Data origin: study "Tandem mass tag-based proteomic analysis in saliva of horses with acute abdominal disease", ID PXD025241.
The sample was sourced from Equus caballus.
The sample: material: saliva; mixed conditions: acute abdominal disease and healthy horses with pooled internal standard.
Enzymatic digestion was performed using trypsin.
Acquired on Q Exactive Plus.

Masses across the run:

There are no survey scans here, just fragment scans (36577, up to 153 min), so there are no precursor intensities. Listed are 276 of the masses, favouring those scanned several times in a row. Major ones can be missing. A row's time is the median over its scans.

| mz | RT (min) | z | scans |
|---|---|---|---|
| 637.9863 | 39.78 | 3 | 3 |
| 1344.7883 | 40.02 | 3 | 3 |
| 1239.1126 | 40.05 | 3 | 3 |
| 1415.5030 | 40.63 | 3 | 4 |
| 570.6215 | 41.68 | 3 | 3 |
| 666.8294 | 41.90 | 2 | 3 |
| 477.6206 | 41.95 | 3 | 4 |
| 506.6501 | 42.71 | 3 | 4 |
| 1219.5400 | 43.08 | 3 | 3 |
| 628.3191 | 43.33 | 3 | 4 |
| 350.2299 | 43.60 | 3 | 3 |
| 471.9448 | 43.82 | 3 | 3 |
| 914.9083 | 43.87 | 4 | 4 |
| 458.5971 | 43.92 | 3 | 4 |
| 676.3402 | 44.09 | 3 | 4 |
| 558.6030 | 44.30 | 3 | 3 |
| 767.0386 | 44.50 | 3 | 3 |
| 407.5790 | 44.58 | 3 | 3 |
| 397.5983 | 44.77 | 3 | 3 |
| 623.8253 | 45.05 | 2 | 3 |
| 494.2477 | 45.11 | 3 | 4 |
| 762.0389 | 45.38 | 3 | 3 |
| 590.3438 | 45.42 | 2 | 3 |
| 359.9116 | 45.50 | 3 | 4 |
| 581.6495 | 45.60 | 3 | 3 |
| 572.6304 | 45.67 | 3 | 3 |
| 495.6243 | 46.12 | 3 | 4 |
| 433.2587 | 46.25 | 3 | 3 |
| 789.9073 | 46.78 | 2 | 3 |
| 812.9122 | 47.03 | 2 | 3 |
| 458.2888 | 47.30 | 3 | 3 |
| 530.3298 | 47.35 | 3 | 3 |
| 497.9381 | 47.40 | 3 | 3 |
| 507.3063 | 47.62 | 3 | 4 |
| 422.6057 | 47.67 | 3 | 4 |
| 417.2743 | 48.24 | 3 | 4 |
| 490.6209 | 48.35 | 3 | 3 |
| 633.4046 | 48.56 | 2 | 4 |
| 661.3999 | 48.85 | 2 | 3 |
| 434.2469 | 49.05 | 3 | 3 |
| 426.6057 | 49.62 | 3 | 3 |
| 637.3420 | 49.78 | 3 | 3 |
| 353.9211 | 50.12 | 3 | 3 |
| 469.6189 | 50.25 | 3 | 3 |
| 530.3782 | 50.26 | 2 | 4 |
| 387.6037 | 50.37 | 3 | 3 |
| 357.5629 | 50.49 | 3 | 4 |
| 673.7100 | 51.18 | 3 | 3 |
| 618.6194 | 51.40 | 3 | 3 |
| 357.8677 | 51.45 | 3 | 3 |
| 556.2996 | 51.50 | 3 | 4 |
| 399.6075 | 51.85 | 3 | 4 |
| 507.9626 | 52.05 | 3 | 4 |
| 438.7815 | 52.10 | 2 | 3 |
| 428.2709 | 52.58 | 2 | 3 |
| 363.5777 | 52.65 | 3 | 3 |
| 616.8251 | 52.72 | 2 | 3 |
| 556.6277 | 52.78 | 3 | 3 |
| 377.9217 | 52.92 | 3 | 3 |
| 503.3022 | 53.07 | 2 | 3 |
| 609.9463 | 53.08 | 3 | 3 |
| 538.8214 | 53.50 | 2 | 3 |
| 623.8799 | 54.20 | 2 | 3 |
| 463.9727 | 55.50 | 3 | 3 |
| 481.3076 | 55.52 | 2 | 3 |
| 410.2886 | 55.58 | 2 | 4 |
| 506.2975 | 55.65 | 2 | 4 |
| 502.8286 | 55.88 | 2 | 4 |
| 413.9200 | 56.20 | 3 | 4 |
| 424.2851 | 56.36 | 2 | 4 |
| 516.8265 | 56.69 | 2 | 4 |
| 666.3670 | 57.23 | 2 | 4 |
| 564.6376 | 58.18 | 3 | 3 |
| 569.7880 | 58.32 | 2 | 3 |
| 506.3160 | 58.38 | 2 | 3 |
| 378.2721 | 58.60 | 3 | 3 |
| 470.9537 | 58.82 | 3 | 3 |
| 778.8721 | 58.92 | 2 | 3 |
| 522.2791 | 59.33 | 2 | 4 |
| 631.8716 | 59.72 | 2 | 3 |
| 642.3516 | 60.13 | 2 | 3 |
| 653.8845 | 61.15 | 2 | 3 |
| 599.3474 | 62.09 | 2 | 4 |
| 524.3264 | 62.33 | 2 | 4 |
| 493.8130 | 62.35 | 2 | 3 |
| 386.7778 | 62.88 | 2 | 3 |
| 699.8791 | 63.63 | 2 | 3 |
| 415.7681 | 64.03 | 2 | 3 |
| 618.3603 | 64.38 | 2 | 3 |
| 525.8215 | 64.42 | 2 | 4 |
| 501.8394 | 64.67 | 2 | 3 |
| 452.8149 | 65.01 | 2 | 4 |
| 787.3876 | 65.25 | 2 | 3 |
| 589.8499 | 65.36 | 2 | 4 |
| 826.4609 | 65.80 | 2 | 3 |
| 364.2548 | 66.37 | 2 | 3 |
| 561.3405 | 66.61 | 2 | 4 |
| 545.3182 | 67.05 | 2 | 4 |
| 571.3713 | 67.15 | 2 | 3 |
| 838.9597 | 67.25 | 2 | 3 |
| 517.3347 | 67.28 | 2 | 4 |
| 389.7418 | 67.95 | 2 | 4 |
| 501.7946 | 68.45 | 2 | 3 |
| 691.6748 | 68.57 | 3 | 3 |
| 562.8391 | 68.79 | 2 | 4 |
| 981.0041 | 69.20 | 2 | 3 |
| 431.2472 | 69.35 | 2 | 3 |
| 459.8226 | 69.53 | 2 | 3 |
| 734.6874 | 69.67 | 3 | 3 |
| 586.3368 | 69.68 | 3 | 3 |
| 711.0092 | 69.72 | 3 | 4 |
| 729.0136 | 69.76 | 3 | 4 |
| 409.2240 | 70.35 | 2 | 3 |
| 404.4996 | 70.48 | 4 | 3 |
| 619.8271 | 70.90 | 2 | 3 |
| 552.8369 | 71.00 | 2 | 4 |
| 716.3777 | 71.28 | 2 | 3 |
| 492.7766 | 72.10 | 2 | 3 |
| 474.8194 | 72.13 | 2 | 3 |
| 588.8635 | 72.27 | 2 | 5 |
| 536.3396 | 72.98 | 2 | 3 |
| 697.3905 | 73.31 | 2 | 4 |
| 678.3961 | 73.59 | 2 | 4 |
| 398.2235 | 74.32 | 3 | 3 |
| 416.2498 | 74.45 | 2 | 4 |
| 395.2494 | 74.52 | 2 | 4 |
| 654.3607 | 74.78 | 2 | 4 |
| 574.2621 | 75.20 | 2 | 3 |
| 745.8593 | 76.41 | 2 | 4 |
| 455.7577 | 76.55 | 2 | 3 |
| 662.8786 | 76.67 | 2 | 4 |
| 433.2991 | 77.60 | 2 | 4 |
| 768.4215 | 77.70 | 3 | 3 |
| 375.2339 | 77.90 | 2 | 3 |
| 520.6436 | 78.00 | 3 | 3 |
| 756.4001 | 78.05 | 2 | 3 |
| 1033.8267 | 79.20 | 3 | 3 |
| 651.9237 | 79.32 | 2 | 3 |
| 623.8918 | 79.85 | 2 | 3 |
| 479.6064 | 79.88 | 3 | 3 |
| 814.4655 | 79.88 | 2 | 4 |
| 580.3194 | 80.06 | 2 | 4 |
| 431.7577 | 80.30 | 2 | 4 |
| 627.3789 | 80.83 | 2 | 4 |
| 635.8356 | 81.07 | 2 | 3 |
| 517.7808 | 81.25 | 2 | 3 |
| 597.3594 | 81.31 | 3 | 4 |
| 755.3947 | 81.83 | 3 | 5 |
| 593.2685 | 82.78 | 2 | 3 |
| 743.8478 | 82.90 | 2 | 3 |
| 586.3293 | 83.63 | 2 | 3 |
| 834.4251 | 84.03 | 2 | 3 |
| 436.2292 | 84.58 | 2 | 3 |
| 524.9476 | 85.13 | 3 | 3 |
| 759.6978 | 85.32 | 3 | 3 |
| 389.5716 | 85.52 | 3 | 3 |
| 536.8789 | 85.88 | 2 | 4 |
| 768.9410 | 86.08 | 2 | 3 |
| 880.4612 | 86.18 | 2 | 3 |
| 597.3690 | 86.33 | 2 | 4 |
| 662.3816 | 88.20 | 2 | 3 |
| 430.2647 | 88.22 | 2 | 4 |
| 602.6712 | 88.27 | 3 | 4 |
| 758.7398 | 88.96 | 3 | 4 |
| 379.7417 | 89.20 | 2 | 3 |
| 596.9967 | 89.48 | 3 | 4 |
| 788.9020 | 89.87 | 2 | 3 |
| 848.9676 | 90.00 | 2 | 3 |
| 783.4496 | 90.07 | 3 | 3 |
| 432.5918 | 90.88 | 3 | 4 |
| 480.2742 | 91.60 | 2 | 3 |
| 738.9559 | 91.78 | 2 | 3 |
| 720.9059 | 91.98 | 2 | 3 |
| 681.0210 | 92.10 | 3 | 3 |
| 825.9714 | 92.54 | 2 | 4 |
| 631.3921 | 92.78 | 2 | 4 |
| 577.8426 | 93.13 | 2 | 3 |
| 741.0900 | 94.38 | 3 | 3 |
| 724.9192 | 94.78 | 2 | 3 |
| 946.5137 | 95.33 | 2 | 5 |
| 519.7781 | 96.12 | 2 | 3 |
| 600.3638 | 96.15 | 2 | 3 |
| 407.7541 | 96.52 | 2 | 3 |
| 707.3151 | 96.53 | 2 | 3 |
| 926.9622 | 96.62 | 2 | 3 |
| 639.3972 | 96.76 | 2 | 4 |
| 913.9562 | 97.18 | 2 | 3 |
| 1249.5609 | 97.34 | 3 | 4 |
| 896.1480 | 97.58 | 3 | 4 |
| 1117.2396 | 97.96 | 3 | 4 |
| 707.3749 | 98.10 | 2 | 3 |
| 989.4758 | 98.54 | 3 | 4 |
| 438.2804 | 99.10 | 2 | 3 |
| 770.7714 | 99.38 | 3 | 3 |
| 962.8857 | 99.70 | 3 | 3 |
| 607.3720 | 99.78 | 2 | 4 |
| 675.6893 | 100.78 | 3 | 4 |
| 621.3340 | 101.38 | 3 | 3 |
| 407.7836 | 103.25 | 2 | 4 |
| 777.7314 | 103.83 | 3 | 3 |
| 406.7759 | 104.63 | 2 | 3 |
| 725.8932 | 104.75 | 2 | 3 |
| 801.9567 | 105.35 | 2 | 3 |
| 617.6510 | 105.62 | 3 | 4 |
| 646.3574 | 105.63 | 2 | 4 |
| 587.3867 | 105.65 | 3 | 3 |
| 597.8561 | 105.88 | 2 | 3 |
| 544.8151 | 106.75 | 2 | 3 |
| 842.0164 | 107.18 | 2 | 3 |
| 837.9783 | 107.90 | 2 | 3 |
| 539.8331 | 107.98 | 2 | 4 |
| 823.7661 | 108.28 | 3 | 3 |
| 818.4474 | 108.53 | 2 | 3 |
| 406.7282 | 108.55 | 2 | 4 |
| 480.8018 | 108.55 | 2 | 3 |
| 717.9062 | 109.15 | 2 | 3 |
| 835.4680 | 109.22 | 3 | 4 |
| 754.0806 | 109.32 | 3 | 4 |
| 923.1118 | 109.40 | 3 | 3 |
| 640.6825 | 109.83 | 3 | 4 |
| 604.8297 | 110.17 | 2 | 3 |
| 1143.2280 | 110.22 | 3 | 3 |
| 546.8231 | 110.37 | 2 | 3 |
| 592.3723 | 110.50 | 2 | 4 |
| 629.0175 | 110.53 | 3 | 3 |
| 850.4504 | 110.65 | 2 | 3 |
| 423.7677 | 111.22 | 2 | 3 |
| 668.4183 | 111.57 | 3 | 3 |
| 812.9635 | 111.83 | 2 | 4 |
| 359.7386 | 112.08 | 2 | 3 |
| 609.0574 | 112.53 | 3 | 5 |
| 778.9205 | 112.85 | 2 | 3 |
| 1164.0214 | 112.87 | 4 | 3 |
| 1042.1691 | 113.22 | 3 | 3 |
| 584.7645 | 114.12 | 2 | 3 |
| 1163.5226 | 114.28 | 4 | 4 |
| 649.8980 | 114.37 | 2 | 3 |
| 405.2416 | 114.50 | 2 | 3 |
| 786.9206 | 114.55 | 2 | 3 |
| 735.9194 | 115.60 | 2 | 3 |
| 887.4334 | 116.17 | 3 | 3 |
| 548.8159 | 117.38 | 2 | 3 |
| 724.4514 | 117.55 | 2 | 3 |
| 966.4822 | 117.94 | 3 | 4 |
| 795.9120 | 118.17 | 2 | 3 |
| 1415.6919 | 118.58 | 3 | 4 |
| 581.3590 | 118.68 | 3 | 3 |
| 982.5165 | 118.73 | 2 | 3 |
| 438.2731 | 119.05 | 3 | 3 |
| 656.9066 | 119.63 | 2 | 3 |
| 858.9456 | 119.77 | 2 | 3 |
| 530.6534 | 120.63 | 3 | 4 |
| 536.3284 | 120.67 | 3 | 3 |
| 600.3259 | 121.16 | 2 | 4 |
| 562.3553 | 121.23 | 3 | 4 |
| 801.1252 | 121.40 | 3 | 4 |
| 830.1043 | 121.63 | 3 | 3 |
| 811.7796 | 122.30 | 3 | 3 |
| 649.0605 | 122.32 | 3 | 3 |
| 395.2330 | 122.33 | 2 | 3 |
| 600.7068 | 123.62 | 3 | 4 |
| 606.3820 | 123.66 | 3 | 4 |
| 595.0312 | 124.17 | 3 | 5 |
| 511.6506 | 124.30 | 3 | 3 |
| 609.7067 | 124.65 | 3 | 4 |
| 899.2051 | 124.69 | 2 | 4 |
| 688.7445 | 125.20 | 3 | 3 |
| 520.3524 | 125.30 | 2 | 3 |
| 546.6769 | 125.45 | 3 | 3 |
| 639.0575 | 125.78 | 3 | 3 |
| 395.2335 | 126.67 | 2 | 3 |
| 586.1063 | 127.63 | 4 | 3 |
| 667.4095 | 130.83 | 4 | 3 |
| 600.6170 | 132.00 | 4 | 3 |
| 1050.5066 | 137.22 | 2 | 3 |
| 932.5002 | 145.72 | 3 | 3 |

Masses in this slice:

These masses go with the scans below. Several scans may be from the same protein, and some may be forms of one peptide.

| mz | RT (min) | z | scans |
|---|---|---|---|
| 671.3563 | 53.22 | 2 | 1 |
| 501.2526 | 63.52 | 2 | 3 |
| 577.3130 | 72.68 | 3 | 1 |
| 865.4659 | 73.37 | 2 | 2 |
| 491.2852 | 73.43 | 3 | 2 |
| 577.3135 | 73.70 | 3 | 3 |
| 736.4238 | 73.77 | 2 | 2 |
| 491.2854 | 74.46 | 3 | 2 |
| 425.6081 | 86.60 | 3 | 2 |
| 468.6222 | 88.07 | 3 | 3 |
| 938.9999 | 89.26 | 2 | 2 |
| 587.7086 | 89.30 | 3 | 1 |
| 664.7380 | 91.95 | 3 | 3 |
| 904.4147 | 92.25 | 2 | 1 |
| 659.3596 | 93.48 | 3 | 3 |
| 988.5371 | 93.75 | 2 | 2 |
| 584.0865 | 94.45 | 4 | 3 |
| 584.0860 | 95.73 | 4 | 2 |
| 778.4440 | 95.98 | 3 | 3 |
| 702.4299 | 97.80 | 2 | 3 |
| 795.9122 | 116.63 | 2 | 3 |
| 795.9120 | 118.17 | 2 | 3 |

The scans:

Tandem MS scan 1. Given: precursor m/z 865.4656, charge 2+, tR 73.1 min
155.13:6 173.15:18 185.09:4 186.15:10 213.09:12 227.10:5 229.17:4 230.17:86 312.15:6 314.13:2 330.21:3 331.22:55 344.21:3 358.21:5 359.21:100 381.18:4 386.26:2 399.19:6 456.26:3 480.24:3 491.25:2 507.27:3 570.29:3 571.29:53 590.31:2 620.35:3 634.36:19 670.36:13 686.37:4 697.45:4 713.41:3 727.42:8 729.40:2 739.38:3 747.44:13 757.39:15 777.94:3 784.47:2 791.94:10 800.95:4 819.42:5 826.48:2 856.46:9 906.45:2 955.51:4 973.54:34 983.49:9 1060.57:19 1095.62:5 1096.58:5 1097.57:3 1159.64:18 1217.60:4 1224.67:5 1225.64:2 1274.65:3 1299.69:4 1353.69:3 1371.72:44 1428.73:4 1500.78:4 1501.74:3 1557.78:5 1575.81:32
Peak assignments:
634.36 y3
747.44 y4
973.54 y6
1060.57 y7
1159.64 y8
1371.72 y10
686.37 y10 2+
359.21 b1
456.26 b2
571.29 b3
670.36 b4
757.39 b5
983.49 b7
727.42 b9 2+
791.94 b10 2+
1353.69 y10-H2O
739.38 b5-H2O
331.22 a1
856.46 prec-H2O 2+
185.09 int(SP)
213.09 int(PD)
227.10 int(PE)
312.15 int(PDV)
314.13 int(SPE)
399.19 int(PDVS)
697.45 int(PEIK[TMT6plex])
230.17 intact tag
Putative IDs:
- [TMT6plex]-EPDVSPEIK[TMT6plex]EE (50%)
- [TMT6plex]-EPDVSPELK[TMT6plex]EE (50%)

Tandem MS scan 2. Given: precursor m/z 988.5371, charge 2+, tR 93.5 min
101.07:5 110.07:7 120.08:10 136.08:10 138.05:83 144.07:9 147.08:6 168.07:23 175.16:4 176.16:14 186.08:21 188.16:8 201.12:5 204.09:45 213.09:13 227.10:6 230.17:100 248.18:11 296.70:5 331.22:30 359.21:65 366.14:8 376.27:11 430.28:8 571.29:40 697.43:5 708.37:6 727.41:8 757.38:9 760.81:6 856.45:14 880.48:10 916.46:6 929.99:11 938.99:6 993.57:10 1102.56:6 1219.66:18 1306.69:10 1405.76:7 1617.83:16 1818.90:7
Peak assignments:
880.48 y5
993.57 y6
1219.66 y8
1306.69 y9
1405.76 y10
1617.83 y12
359.21 b1
571.29 b3
757.38 b5
727.41 b9 2+
856.45 b11 2+
929.99 b12 2+
331.22 a1
697.43 int(PEIK[TMT6plex])
120.08 Imm-F
230.17 intact tag
Putative IDs:
- [TMT6plex]-EPDVSPEIK[TMT6plex]EEFV (50%)
- [TMT6plex]-EPDVSPELK[TMT6plex]EEFV (50%)

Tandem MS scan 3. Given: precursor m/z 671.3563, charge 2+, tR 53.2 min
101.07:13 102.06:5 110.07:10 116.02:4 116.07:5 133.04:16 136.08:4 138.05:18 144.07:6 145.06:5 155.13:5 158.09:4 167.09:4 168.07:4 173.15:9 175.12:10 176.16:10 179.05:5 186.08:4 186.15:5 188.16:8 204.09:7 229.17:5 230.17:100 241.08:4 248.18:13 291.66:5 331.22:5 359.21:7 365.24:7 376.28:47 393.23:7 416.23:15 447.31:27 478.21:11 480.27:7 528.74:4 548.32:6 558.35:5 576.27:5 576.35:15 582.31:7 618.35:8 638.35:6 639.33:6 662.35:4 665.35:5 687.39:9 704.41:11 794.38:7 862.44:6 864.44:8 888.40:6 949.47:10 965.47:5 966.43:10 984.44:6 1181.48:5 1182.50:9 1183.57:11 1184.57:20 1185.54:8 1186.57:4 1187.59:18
Peak assignments:
376.28 y1
548.32 y3
862.44 y6
949.47 y7
393.23 b1
480.27 b2
794.38 b5
966.43 b7
365.24 a1
662.35 prec-H2O 2+
101.07 Imm-Q
102.06 Imm-E
136.08 Imm-Y
230.17 intact tag
Putative IDs:
- [TMT6plex]-YSGQEGDK[TMT6plex] (95%)

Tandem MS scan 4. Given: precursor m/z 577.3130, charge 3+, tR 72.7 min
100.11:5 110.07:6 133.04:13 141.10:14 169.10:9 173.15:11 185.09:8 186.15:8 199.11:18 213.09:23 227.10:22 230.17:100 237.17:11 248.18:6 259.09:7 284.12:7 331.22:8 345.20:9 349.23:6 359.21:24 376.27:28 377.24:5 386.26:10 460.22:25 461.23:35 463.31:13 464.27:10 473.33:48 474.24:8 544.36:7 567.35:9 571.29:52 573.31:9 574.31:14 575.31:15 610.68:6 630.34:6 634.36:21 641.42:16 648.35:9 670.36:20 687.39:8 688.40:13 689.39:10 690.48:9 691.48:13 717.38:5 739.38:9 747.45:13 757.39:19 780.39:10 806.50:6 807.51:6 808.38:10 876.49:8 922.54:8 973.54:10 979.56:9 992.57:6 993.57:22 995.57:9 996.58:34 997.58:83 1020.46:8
Peak assignments:
634.36 y3
747.45 y4
876.49 y5
973.54 y6
359.21 b1
571.29 b3
670.36 b4
757.39 b5
259.09 y2-H2O
739.38 b5-H2O
331.22 a1
230.17 intact tag
Putative IDs:
- [TMT6plex]-EPDVSPEIK[TMT6plex]EE (50%)
- [TMT6plex]-EPDVSPELK[TMT6plex]EE (50%)

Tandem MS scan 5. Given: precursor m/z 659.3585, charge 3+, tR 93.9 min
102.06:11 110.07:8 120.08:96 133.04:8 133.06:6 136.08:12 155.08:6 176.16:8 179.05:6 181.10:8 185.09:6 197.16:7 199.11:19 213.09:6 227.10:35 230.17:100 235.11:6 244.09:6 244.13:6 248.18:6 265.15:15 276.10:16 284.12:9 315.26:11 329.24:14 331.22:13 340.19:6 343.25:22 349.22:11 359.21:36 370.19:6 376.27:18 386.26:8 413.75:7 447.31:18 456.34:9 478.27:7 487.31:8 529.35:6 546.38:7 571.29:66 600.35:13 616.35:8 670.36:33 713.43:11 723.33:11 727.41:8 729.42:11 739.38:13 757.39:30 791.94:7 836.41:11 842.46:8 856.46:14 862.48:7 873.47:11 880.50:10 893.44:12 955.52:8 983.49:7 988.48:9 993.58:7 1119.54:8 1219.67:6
Peak assignments:
265.15 y2
880.50 y5
993.58 y6
1219.67 y8
359.21 b1
571.29 b3
670.36 b4
757.39 b5
983.49 b7
727.41 b9 2+
791.94 b10 2+
856.46 b11 2+
862.48 y5-H2O
739.38 b5-H2O
331.22 a1
340.19 int(PEI)
616.35 int(K[TMT6plex]EE)
955.52 int(PEIK[TMT6plex]EE)
102.06 Imm-E
120.08 Imm-F
230.17 intact tag
Putative IDs:
- [TMT6plex]-EPDVSPEIK[TMT6plex]EEFV (50%)
- [TMT6plex]-EPDVSPELK[TMT6plex]EEFV (50%)

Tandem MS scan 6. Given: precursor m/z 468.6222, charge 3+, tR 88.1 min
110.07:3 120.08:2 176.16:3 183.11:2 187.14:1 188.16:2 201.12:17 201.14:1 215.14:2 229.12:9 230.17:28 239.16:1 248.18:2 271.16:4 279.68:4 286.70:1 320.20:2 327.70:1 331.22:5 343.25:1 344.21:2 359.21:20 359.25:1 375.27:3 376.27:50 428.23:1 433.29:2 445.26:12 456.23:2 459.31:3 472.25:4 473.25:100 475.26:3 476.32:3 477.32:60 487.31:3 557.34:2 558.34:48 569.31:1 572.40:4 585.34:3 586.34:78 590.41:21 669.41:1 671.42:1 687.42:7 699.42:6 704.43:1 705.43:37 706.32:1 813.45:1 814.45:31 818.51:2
Peak assignments:
376.27 y1
477.32 y2
239.16 y2 2+
590.41 y3
705.43 y4
818.51 y5
359.21 b1
473.25 b2
586.34 b3
699.42 b4
814.45 b5
459.31 y2-H2O
572.40 y3-H2O
286.70 y3-H2O 2+
687.42 y4-H2O
344.21 y4-H2O 2+
456.23 b2-NH3
569.31 b3-NH3
331.22 a1
445.26 a2
558.34 a3
187.14 int(LT-CO)
201.12 int(ID-CO)
215.14 int(LT)
229.12 int(ID)
230.17 intact tag
Putative IDs:
- [TMT6plex]-ENIIDLTK[TMT6plex] (99%)

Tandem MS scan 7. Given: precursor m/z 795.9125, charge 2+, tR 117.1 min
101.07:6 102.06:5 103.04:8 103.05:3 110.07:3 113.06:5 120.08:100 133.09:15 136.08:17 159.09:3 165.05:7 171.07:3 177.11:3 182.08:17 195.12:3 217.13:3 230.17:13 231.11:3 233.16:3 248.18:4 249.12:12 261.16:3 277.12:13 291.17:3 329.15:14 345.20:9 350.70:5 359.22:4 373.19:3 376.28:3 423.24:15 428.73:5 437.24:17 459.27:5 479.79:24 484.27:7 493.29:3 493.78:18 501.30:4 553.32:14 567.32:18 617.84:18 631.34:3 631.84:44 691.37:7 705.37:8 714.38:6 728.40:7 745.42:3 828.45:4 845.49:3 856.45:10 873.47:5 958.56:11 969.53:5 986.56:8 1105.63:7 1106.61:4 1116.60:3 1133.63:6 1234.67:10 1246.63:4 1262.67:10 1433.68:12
Peak assignments:
182.08 y1
329.15 y2
1246.63 y9
345.20 b1
501.30 b2
745.42 b4
873.47 b5
437.24 b5 2+
986.56 b6
493.78 b6 2+
1133.63 b7
567.32 b7 2+
1262.67 b8
631.84 b8 2+
705.37 b9 2+
484.27 b2-NH3
728.40 b4-NH3
856.45 b5-NH3
428.73 b5-NH3 2+
969.53 b6-NH3
1116.60 b7-NH3
845.49 a5
958.56 a6
1105.63 a7
1234.67 a8
233.16 int(LF-CO)
249.12 int(FE-CO)
261.16 int(LF)
277.12 int(FE)
373.19 int(PFQ)
101.07 Imm-Q
102.06 Imm-E
120.08 Imm-F
136.08 Imm-Y
230.17 intact tag
Putative IDs:
- [TMT6plex]-DRPFQLFEFY (99%)

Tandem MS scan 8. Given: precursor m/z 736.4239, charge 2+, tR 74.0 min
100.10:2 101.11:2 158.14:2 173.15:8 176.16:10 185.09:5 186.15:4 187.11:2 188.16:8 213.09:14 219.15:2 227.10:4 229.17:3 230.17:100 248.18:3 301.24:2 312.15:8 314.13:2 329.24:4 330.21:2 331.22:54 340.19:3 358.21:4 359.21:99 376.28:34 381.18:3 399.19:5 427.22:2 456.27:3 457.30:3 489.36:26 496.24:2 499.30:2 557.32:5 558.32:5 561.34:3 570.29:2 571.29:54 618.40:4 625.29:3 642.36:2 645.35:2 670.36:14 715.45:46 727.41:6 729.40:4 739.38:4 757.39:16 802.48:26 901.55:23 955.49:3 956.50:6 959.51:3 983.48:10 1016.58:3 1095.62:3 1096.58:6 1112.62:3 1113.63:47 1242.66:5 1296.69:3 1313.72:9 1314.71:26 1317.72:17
Peak assignments:
376.28 y1
489.36 y2
618.40 y3
715.45 y4
802.48 y5
901.55 y6
1016.58 y7
1113.63 y8
557.32 y8 2+
359.21 b1
456.27 b2
571.29 b3
670.36 b4
757.39 b5
983.48 b7
1096.58 b8
1095.62 y8-H2O
739.38 b5-H2O
331.22 a1
642.36 a4
729.40 a5
955.49 a7
727.41 prec-H2O 2+
185.09 int(SP)
187.11 int(VS)
213.09 int(PD)
227.10 int(PE)
312.15 int(PDV)
314.13 int(SPE)
340.19 int(PEI)
399.19 int(PDVS)
427.22 int(SPEI)
230.17 intact tag
Putative IDs:
- [TMT6plex]-EPDVSPEIK[TMT6plex] (75%)
- [TMT6plex]-EPDVSPELK[TMT6plex] (25%)

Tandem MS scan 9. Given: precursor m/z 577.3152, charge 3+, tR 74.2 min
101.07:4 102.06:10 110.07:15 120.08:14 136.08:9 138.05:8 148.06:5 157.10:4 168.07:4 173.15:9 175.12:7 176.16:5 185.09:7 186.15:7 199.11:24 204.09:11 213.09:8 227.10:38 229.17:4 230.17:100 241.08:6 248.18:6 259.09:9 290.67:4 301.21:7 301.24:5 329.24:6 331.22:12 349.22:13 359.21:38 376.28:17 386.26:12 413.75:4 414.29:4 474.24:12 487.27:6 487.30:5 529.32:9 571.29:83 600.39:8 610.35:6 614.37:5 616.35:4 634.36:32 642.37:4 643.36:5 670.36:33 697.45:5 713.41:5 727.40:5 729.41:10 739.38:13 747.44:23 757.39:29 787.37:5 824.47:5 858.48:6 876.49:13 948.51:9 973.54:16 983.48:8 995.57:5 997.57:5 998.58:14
Peak assignments:
148.06 y1
634.36 y3
747.44 y4
876.49 y5
973.54 y6
487.27 y6 2+
359.21 b1
571.29 b3
670.36 b4
757.39 b5
983.48 b7
259.09 y2-H2O
616.35 y3-H2O
858.48 y5-H2O
739.38 b5-H2O
331.22 a1
642.37 a4
157.10 int(SP-CO)
185.09 int(SP)
199.11 int(PE-CO)
213.09 int(PD)
227.10 int(PE)
487.30 int(K[TMT6plex]E)
600.39 int(EIK[TMT6plex])
697.45 int(PEIK[TMT6plex])
102.06 Imm-E
230.17 intact tag
Putative IDs:
- [TMT6plex]-EPDVSPEIK[TMT6plex]EE (50%)
- [TMT6plex]-EPDVSPELK[TMT6plex]EE (50%)

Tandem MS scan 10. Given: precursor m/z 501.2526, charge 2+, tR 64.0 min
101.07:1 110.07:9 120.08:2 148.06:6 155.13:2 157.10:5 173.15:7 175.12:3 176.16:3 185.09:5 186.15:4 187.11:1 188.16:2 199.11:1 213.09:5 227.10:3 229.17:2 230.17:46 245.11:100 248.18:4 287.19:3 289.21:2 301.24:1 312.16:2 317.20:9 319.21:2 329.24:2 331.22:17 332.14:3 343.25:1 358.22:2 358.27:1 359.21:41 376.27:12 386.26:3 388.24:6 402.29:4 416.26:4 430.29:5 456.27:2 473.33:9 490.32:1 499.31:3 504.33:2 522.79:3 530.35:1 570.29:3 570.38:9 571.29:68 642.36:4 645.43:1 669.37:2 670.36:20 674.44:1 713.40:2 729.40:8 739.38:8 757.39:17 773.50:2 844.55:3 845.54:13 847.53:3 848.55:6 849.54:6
Peak assignments:
148.06 y1
245.11 y2
332.14 y3
359.21 b1
456.27 b2
571.29 b3
670.36 b4
757.39 b5
227.10 y2-H2O
739.38 b5-H2O
331.22 a1
642.36 a4
729.40 a5
157.10 int(SP-CO)
185.09 int(SP)
187.11 int(VS)
213.09 int(PD)
312.16 int(PDV)
230.17 intact tag
Putative IDs:
- [TMT6plex]-EPDVSPE (98%)

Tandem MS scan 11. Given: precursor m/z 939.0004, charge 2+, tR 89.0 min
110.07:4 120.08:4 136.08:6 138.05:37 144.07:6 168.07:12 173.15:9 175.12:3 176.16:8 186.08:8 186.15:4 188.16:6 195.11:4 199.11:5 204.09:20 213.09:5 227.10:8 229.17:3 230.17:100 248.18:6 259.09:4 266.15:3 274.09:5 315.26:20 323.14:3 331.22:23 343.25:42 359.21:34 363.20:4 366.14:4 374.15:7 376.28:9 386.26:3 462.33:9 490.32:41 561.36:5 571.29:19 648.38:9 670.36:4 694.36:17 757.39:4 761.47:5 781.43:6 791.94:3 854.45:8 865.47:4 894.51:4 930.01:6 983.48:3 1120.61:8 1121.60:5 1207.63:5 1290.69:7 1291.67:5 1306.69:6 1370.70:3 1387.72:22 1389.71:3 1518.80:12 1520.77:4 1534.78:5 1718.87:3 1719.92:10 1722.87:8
Peak assignments:
781.43 y4
894.51 y5
1120.61 y7
1207.63 y8
1306.69 y9
1518.80 y11
359.21 b1
571.29 b3
670.36 b4
757.39 b5
854.45 b6
983.48 b7
791.94 b10 2+
331.22 a1
930.01 prec-H2O 2+
120.08 Imm-F
230.17 intact tag
Putative IDs:
- [TMT6plex]-EPDVSPEIK[TMT6plex]EEF (50%)
- [TMT6plex]-EPDVSPELK[TMT6plex]EEF (50%)

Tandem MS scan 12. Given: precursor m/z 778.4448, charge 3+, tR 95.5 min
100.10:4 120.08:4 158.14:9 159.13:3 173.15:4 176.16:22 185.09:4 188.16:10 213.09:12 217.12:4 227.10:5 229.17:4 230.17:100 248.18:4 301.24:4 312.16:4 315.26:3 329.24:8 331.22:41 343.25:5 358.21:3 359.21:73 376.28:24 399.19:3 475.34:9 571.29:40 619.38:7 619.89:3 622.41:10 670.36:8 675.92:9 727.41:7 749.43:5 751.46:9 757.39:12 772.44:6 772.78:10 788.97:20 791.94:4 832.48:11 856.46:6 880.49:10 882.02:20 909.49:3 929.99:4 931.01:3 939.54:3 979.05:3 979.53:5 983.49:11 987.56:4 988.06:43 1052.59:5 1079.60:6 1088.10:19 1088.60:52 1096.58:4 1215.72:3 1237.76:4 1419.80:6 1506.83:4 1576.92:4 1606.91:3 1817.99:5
Relative to scan 10, the neutral mass is about 1331.82 Da heavier. Shared peaks include scan 10's b1, b3, b4 and b5. Moved by the same mass: that scan's y2 to 1576.92 (y9 here).
Peak assignments:
376.28 y1
475.34 y2
622.41 y3
751.46 y4
880.49 y5
1237.76 y6
619.38 y6 2+
675.92 y7 2+
1576.92 y9
788.97 y9 2+
832.48 y10 2+
882.02 y11 2+
939.54 y12 2+
988.06 y13 2+
359.21 b1
571.29 b3
670.36 b4
757.39 b5
983.49 b7
1096.58 b8
727.41 b9 2+
791.94 b10 2+
856.46 b11 2+
929.99 b12 2+
979.53 b13 2+
931.01 y12-NH3 2+
979.05 y13-H2O 2+
331.22 a1
772.44 prec-H2O 3+
772.78 prec-NH3 3+
185.09 int(SP)
213.09 int(PD)
227.10 int(PE)
312.16 int(PDV)
399.19 int(PDVS)
120.08 Imm-F
230.17 intact tag
Putative IDs:
- [TMT6plex]-EPDVSPEIK[TMT6plex]EEFVK[TMT6plex] (80%)
- [TMT6plex]-EPDVSPELK[TMT6plex]EEFVK[TMT6plex] (20%)

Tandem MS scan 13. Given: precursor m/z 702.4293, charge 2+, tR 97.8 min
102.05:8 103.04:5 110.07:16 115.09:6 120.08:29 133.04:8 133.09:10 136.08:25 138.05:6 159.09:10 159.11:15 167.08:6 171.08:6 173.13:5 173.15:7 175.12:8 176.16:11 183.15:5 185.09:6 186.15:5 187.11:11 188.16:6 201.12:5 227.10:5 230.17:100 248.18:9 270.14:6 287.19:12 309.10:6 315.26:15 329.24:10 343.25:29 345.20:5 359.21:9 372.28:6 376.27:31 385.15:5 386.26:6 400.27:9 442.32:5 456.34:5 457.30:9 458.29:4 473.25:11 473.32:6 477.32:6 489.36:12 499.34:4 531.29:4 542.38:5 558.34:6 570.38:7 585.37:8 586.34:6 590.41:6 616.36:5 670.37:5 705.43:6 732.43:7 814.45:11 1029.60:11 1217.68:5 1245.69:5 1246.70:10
The same neutral mass as scan 6, at another charge, but 10 min later. Shared peaks include scan 6's b1, b2, b3, b5, y1, y2, y3 and y4.
Peak assignments:
376.27 y1
477.32 y2
590.41 y3
705.43 y4
359.21 b1
473.25 b2
586.34 b3
814.45 b5
457.30 y6-H2O 2+
558.34 a3
102.05 Imm-E
230.17 intact tag
Putative IDs:
- [TMT6plex]-ENIIDLTK[TMT6plex] (99%)

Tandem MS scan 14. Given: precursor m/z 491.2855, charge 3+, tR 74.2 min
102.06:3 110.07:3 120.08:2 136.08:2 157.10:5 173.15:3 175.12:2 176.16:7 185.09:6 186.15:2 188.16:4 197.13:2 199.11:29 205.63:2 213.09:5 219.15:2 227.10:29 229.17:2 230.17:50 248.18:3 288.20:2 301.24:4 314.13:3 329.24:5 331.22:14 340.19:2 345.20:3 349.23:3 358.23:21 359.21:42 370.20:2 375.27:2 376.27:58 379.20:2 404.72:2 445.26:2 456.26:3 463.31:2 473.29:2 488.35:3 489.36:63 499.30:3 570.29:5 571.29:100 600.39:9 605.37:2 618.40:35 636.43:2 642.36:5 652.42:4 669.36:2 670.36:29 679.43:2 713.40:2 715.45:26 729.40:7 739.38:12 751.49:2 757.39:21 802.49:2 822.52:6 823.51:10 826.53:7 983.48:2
Relative to scan 10, the neutral mass is about 470.34 Da heavier. Shared peaks include that scan's b1, b2, b3, b4 and b5. Shifted by that mass: scan 10's y1 to 618.40 (y3 here), y2 to 715.45 (y4 here), y3 to 802.49 (y5 here).
Peak assignments:
376.27 y1
489.36 y2
618.40 y3
715.45 y4
358.23 y4 2+
802.49 y5
359.21 b1
456.26 b2
571.29 b3
670.36 b4
757.39 b5
983.48 b7
600.39 y3-H2O
349.23 y4-H2O 2+
739.38 b5-H2O
331.22 a1
642.36 a4
729.40 a5
157.10 int(SP-CO)
185.09 int(SP)
199.11 int(PE-CO)
213.09 int(PD)
227.10 int(PE)
314.13 int(SPE)
340.19 int(PEI)
102.06 Imm-E
230.17 intact tag
Putative IDs:
- [TMT6plex]-EPDVSPEIK[TMT6plex] (75%)
- [TMT6plex]-EPDVSPELK[TMT6plex] (25%)

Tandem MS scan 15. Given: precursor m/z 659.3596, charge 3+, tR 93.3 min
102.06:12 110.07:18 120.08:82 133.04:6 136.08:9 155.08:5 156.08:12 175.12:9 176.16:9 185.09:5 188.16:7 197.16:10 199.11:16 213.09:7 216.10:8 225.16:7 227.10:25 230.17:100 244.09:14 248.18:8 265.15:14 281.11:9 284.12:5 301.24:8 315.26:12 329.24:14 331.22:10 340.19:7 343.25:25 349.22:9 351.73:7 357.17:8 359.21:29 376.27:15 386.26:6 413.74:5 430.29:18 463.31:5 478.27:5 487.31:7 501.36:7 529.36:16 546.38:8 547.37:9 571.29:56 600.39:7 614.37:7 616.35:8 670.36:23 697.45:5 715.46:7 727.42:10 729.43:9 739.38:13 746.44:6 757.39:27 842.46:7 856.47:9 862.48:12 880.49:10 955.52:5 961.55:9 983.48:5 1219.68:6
Peak assignments:
265.15 y2
880.49 y5
1219.68 y8
359.21 b1
571.29 b3
670.36 b4
757.39 b5
983.48 b7
727.42 b9 2+
856.47 b11 2+
862.48 y5-H2O
739.38 b5-H2O
331.22 a1
340.19 int(PEI)
600.39 int(EIK[TMT6plex])
616.35 int(K[TMT6plex]EE)
697.45 int(PEIK[TMT6plex])
955.52 int(PEIK[TMT6plex]EE)
102.06 Imm-E
120.08 Imm-F
230.17 intact tag
Putative IDs:
- [TMT6plex]-EPDVSPEIK[TMT6plex]EEFV (50%)
- [TMT6plex]-EPDVSPELK[TMT6plex]EEFV (50%)

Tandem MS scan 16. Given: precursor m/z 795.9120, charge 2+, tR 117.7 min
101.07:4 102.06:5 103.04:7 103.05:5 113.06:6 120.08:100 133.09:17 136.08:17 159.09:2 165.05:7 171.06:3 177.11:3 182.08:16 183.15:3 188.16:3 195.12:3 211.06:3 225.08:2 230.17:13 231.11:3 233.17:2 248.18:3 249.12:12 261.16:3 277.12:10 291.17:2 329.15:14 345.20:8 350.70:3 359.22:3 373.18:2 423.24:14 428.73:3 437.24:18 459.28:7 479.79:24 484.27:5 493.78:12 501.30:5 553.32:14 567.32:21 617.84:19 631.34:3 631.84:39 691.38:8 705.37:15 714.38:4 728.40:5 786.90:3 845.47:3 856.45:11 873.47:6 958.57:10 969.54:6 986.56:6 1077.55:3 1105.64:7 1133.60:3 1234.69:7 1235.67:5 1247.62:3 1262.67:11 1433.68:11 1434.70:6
Same precursor as scan 7. The peaks in common include scan 7's b6, b6 2+, b7 2+, b8, b8 2+, b9 2+, y1 and y2.
Peak assignments:
182.08 y1
329.15 y2
345.20 b1
501.30 b2
873.47 b5
437.24 b5 2+
986.56 b6
493.78 b6 2+
567.32 b7 2+
1262.67 b8
631.84 b8 2+
705.37 b9 2+
484.27 b2-NH3
728.40 b4-NH3
856.45 b5-NH3
428.73 b5-NH3 2+
969.54 b6-NH3
958.57 a6
786.90 prec-H2O 2+
233.17 int(LF-CO)
249.12 int(FE-CO)
261.16 int(LF)
277.12 int(FE)
101.07 Imm-Q
102.06 Imm-E
120.08 Imm-F
136.08 Imm-Y
230.17 intact tag
Putative IDs:
- [TMT6plex]-DRPFQLFEFY (99%)

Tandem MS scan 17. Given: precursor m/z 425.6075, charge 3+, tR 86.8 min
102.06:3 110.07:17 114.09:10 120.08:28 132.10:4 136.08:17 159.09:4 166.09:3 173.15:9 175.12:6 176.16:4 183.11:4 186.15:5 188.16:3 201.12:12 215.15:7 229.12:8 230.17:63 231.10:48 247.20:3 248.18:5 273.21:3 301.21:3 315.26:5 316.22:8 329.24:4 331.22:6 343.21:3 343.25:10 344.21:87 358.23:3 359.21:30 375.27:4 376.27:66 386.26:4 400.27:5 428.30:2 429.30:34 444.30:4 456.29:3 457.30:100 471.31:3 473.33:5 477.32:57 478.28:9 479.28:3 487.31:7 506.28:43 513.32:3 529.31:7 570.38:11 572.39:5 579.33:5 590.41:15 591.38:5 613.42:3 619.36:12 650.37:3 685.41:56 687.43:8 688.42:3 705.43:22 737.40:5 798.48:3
Against scan 13, the neutral mass is about 129.04 Da lighter. Recurring here: that scan's y1, y2, y3 and y4. Shifted by that mass: that scan's b2 to 344.21 (b1 here), b3 to 457.30 (b2 here), b5 to 685.41 (b4 here).
Peak assignments:
376.27 y1
477.32 y2
590.41 y3
705.43 y4
344.21 b1
457.30 b2
570.38 b3
685.41 b4
798.48 b5
687.43 y4-H2O
316.22 a1
429.30 a2
201.12 int(ID-CO)
229.12 int(ID)
230.17 intact tag
Putative IDs:
- [TMT6plex]-NIIDLTK[TMT6plex] (99%)

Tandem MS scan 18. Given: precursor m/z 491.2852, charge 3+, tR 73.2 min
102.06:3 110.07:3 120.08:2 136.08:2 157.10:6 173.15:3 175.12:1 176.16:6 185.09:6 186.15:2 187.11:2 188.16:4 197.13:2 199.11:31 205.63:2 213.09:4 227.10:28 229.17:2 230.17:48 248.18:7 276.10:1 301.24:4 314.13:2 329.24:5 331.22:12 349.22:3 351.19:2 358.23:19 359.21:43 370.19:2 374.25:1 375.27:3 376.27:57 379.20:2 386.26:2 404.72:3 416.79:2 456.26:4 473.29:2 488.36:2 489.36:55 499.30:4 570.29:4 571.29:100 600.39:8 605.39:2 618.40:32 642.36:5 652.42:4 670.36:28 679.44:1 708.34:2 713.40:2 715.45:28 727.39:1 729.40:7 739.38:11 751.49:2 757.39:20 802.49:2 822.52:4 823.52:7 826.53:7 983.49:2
Against scan 10, this peptide measures about 470.34 Da heavier. The peaks in common include that scan's b1, b2, b3, b4 and b5. Shifted by that mass: that scan's y1 to 618.40 (y3 here), y2 to 715.45 (y4 here), y3 to 802.49 (y5 here).
Peak assignments:
376.27 y1
489.36 y2
618.40 y3
715.45 y4
358.23 y4 2+
802.49 y5
359.21 b1
456.26 b2
571.29 b3
670.36 b4
757.39 b5
983.49 b7
600.39 y3-H2O
349.22 y4-H2O 2+
739.38 b5-H2O
331.22 a1
642.36 a4
729.40 a5
157.10 int(SP-CO)
185.09 int(SP)
187.11 int(VS)
199.11 int(PE-CO)
213.09 int(PD)
227.10 int(PE)
314.13 int(SPE)
102.06 Imm-E
230.17 intact tag
Putative IDs:
- [TMT6plex]-EPDVSPEIK[TMT6plex] (75%)
- [TMT6plex]-EPDVSPELK[TMT6plex] (25%)

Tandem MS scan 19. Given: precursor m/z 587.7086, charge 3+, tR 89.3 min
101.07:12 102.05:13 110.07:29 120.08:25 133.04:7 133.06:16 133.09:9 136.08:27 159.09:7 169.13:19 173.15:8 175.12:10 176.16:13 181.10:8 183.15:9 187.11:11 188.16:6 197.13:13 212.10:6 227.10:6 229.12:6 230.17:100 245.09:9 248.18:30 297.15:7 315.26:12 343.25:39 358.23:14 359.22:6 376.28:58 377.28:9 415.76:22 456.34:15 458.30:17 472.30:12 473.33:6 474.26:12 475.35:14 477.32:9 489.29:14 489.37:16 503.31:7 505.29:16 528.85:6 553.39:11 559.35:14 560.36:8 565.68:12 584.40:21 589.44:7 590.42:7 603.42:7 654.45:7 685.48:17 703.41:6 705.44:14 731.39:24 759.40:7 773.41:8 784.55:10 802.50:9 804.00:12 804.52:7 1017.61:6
Against scan 6, this peptide measures about 357.26 Da heavier. Recurring here: scan 6's y1, y2, y3 and y4.
Peak assignments:
376.28 y1
477.32 y2
590.42 y3
705.44 y4
415.76 b3 2+
472.30 b4 2+
528.85 b5 2+
802.50 a3
102.05 Imm-E
230.17 intact tag
Putative IDs:
- [TMT6plex]-K[TMT6plex]ENIIDLTK[TMT6plex] (85%)

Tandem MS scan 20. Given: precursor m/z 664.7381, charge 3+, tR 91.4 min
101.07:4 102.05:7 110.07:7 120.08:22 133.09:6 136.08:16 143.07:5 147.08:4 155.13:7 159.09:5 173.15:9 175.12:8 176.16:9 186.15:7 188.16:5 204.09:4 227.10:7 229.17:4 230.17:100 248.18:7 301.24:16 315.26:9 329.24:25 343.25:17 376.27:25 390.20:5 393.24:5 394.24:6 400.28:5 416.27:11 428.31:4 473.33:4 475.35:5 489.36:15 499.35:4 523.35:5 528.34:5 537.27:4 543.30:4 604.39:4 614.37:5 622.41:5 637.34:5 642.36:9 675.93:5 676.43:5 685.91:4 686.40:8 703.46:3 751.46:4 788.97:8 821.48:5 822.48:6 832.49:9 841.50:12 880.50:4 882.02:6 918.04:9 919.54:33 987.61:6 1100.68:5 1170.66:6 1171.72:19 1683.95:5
Peak assignments:
376.27 y1
475.35 y2
622.41 y3
751.46 y4
880.50 y5
675.93 y7 2+
788.97 y9 2+
832.49 y10 2+
329.24 b1
416.27 b2
642.36 b4
685.91 b8 2+
301.24 a1
614.37 a4
102.05 Imm-E
120.08 Imm-F
230.17 intact tag
676.43 y7 2+ isotope
Putative IDs:
- [TMT6plex]-VSPEIK[TMT6plex]EEFVK[TMT6plex] (50%)
- [TMT6plex]-VSPELK[TMT6plex]EEFVK[TMT6plex] (50%)

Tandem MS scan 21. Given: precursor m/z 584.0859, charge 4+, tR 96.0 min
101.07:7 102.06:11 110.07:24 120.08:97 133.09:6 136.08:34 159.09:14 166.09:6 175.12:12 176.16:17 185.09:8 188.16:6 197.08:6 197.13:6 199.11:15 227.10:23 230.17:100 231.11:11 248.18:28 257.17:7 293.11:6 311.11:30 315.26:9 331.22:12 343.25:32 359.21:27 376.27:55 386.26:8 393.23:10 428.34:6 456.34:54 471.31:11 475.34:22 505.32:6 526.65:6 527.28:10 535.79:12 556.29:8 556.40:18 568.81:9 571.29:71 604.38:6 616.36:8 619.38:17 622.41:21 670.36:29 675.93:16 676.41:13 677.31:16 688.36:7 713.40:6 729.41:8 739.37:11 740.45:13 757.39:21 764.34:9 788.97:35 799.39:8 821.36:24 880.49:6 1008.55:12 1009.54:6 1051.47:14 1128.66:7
Relative to scan 10, the neutral mass is about 1331.82 Da heavier. Shared peaks include scan 10's b1, b3, b4 and b5.
Peak assignments:
376.27 y1
475.34 y2
622.41 y3
619.38 y6 2+
675.93 y7 2+
740.45 y8 2+
788.97 y9 2+
359.21 b1
571.29 b3
670.36 b4
757.39 b5
331.22 a1
102.06 Imm-E
120.08 Imm-F
230.17 intact tag
Putative IDs:
- [TMT6plex]-EPDVSPEIK[TMT6plex]EEFVK[TMT6plex] (80%)
- [TMT6plex]-EPDVSPELK[TMT6plex]EEFVK[TMT6plex] (20%)

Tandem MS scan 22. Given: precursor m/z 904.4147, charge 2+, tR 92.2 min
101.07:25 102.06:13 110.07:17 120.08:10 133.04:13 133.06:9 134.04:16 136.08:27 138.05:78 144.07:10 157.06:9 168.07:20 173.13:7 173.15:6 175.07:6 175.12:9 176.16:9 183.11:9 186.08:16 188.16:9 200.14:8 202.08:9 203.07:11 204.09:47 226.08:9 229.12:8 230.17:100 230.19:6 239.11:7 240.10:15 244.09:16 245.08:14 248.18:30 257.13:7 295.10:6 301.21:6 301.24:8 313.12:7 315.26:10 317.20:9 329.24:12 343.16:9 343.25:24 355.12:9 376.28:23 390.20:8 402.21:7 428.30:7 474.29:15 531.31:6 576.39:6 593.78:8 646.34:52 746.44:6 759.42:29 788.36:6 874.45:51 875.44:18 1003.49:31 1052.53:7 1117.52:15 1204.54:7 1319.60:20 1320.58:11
Peak assignments:
134.04 y1
343.25 b1
474.29 b2
531.31 b3
646.34 b4
759.42 b5
874.45 b6
1003.49 b7
1117.52 b8
1319.60 b10
343.16 y3-H2O
315.26 a1
101.07 Imm-Q
102.06 Imm-E
230.17 intact tag
Putative IDs:
- [TMT6plex]-LMGDLDENSDQQVD (99%)

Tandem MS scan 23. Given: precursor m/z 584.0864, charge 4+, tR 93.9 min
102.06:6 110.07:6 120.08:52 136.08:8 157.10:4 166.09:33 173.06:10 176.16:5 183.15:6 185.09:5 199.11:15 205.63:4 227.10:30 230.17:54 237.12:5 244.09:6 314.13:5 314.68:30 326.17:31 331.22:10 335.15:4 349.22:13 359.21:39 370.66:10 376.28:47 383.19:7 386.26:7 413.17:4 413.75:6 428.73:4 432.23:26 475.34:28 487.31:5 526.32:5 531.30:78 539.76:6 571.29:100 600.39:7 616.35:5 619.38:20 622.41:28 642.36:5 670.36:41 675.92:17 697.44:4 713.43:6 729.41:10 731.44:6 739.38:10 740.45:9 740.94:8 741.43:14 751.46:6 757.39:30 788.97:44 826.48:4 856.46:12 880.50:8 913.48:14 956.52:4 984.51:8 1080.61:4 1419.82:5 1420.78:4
Compared with scan 10, this peptide measures about 1331.83 Da heavier. Shared peaks include that scan's b1, b3, b4 and b5.
Peak assignments:
376.28 y1
475.34 y2
622.41 y3
751.46 y4
880.50 y5
619.38 y6 2+
675.92 y7 2+
788.97 y9 2+
526.32 y9 3+
359.21 b1
571.29 b3
670.36 b4
757.39 b5
856.46 b11 2+
731.44 y8-H2O 2+
739.38 b5-H2O
331.22 a1
642.36 a4
157.10 int(SP-CO)
185.09 int(SP)
199.11 int(PE-CO)
227.10 int(PE)
314.13 int(SPE)
600.39 int(EIK[TMT6plex])
616.35 int(K[TMT6plex]EE)
697.44 int(PEIK[TMT6plex])
826.48 int(PEIK[TMT6plex]E)
102.06 Imm-E
120.08 Imm-F
230.17 intact tag
Putative IDs:
- [TMT6plex]-EPDVSPEIK[TMT6plex]EEFVK[TMT6plex] (80%)
- [TMT6plex]-EPDVSPELK[TMT6plex]EEFVK[TMT6plex] (20%)

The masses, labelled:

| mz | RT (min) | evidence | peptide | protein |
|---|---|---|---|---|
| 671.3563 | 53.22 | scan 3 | [TMT6plex]-YSGQEGDK[TMT6plex] | S100 calcium binding protein A2 (A0A9L0S1U5) |
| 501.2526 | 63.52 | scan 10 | [TMT6plex]-EPDVSPE | Major allergen Equ c 1 (Q95182) |
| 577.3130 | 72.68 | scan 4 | [TMT6plex]-EPDVSPEIK[TMT6plex]EE (I or L uncertain) | Major allergen Equ c 1 (Q95182) |
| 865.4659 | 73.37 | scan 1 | [TMT6plex]-EPDVSPEIK[TMT6plex]EE (I or L uncertain) | Major allergen Equ c 1 (Q95182) |
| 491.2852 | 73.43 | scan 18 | [TMT6plex]-EPDVSPEIK[TMT6plex] (I or L uncertain) | Major allergen Equ c 1 (Q95182) |
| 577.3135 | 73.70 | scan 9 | [TMT6plex]-EPDVSPEIK[TMT6plex]EE (I or L uncertain) | Major allergen Equ c 1 (Q95182) |
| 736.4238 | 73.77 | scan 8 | [TMT6plex]-EPDVSPEIK[TMT6plex] (I or L uncertain) | Major allergen Equ c 1 (Q95182) |
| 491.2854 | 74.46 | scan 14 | [TMT6plex]-EPDVSPEIK[TMT6plex] (I or L uncertain) | Major allergen Equ c 1 (Q95182) |
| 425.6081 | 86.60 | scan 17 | [TMT6plex]-NIIDLTK[TMT6plex] | Major allergen Equ c 1 (Q95182) |
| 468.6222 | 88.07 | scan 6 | [TMT6plex]-ENIIDLTK[TMT6plex] | Major allergen Equ c 1 (Q95182) |
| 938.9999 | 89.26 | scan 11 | [TMT6plex]-EPDVSPEIK[TMT6plex]EEF (I or L uncertain) | Major allergen Equ c 1 (Q95182) |
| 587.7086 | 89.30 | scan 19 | [TMT6plex]-K[TMT6plex]ENIIDLTK[TMT6plex] | Major allergen Equ c 1 (Q95182) |
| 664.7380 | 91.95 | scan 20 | [TMT6plex]-VSPEIK[TMT6plex]EEFVK[TMT6plex] (I or L uncertain) | Major allergen Equ c 1 (Q95182) |
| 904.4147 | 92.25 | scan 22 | [TMT6plex]-LMGDLDENSDQQVD | S100 calcium binding protein A2 (A0A9L0S1U5) |
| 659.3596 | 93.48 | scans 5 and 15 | [TMT6plex]-EPDVSPEIK[TMT6plex]EEFV (I or L uncertain) | Major allergen Equ c 1 (Q95182) |
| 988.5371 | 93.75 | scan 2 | [TMT6plex]-EPDVSPEIK[TMT6plex]EEFV (I or L uncertain) | Major allergen Equ c 1 (Q95182) |
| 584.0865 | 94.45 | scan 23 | [TMT6plex]-EPDVSPEIK[TMT6plex]EEFVK[TMT6plex] (I or L uncertain) | Major allergen Equ c 1 (Q95182) |
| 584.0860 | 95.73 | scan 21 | [TMT6plex]-EPDVSPEIK[TMT6plex]EEFVK[TMT6plex] (I or L uncertain) | Major allergen Equ c 1 (Q95182) |
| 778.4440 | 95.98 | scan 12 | [TMT6plex]-EPDVSPEIK[TMT6plex]EEFVK[TMT6plex] (I or L uncertain) | Major allergen Equ c 1 (Q95182) |
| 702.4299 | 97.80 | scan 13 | [TMT6plex]-ENIIDLTK[TMT6plex] | Major allergen Equ c 1 (Q95182) |
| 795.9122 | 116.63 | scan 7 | [TMT6plex]-DRPFQLFEFY | Major allergen Equ c 1 (Q95182) |
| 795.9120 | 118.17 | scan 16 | [TMT6plex]-DRPFQLFEFY | Major allergen Equ c 1 (Q95182) |

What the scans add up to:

- Scans 1, 2, 4, 5, 6, 7, 8, 9, 10, 11, 12, 13, 14, 15, 16, 17, 18, 19, 20, 21 and 23: 11 peptides of Major allergen Equ c 1 (Q95182). These scans cover residues 130-139, 142-155 and 164-172 of its 187 residues.
- Scans 3 and 22: 2 peptides of S100 calcium binding protein A2 (A0A9L0S1U5). These scans cover residues 165-172 and 204-217 of its 243 residues.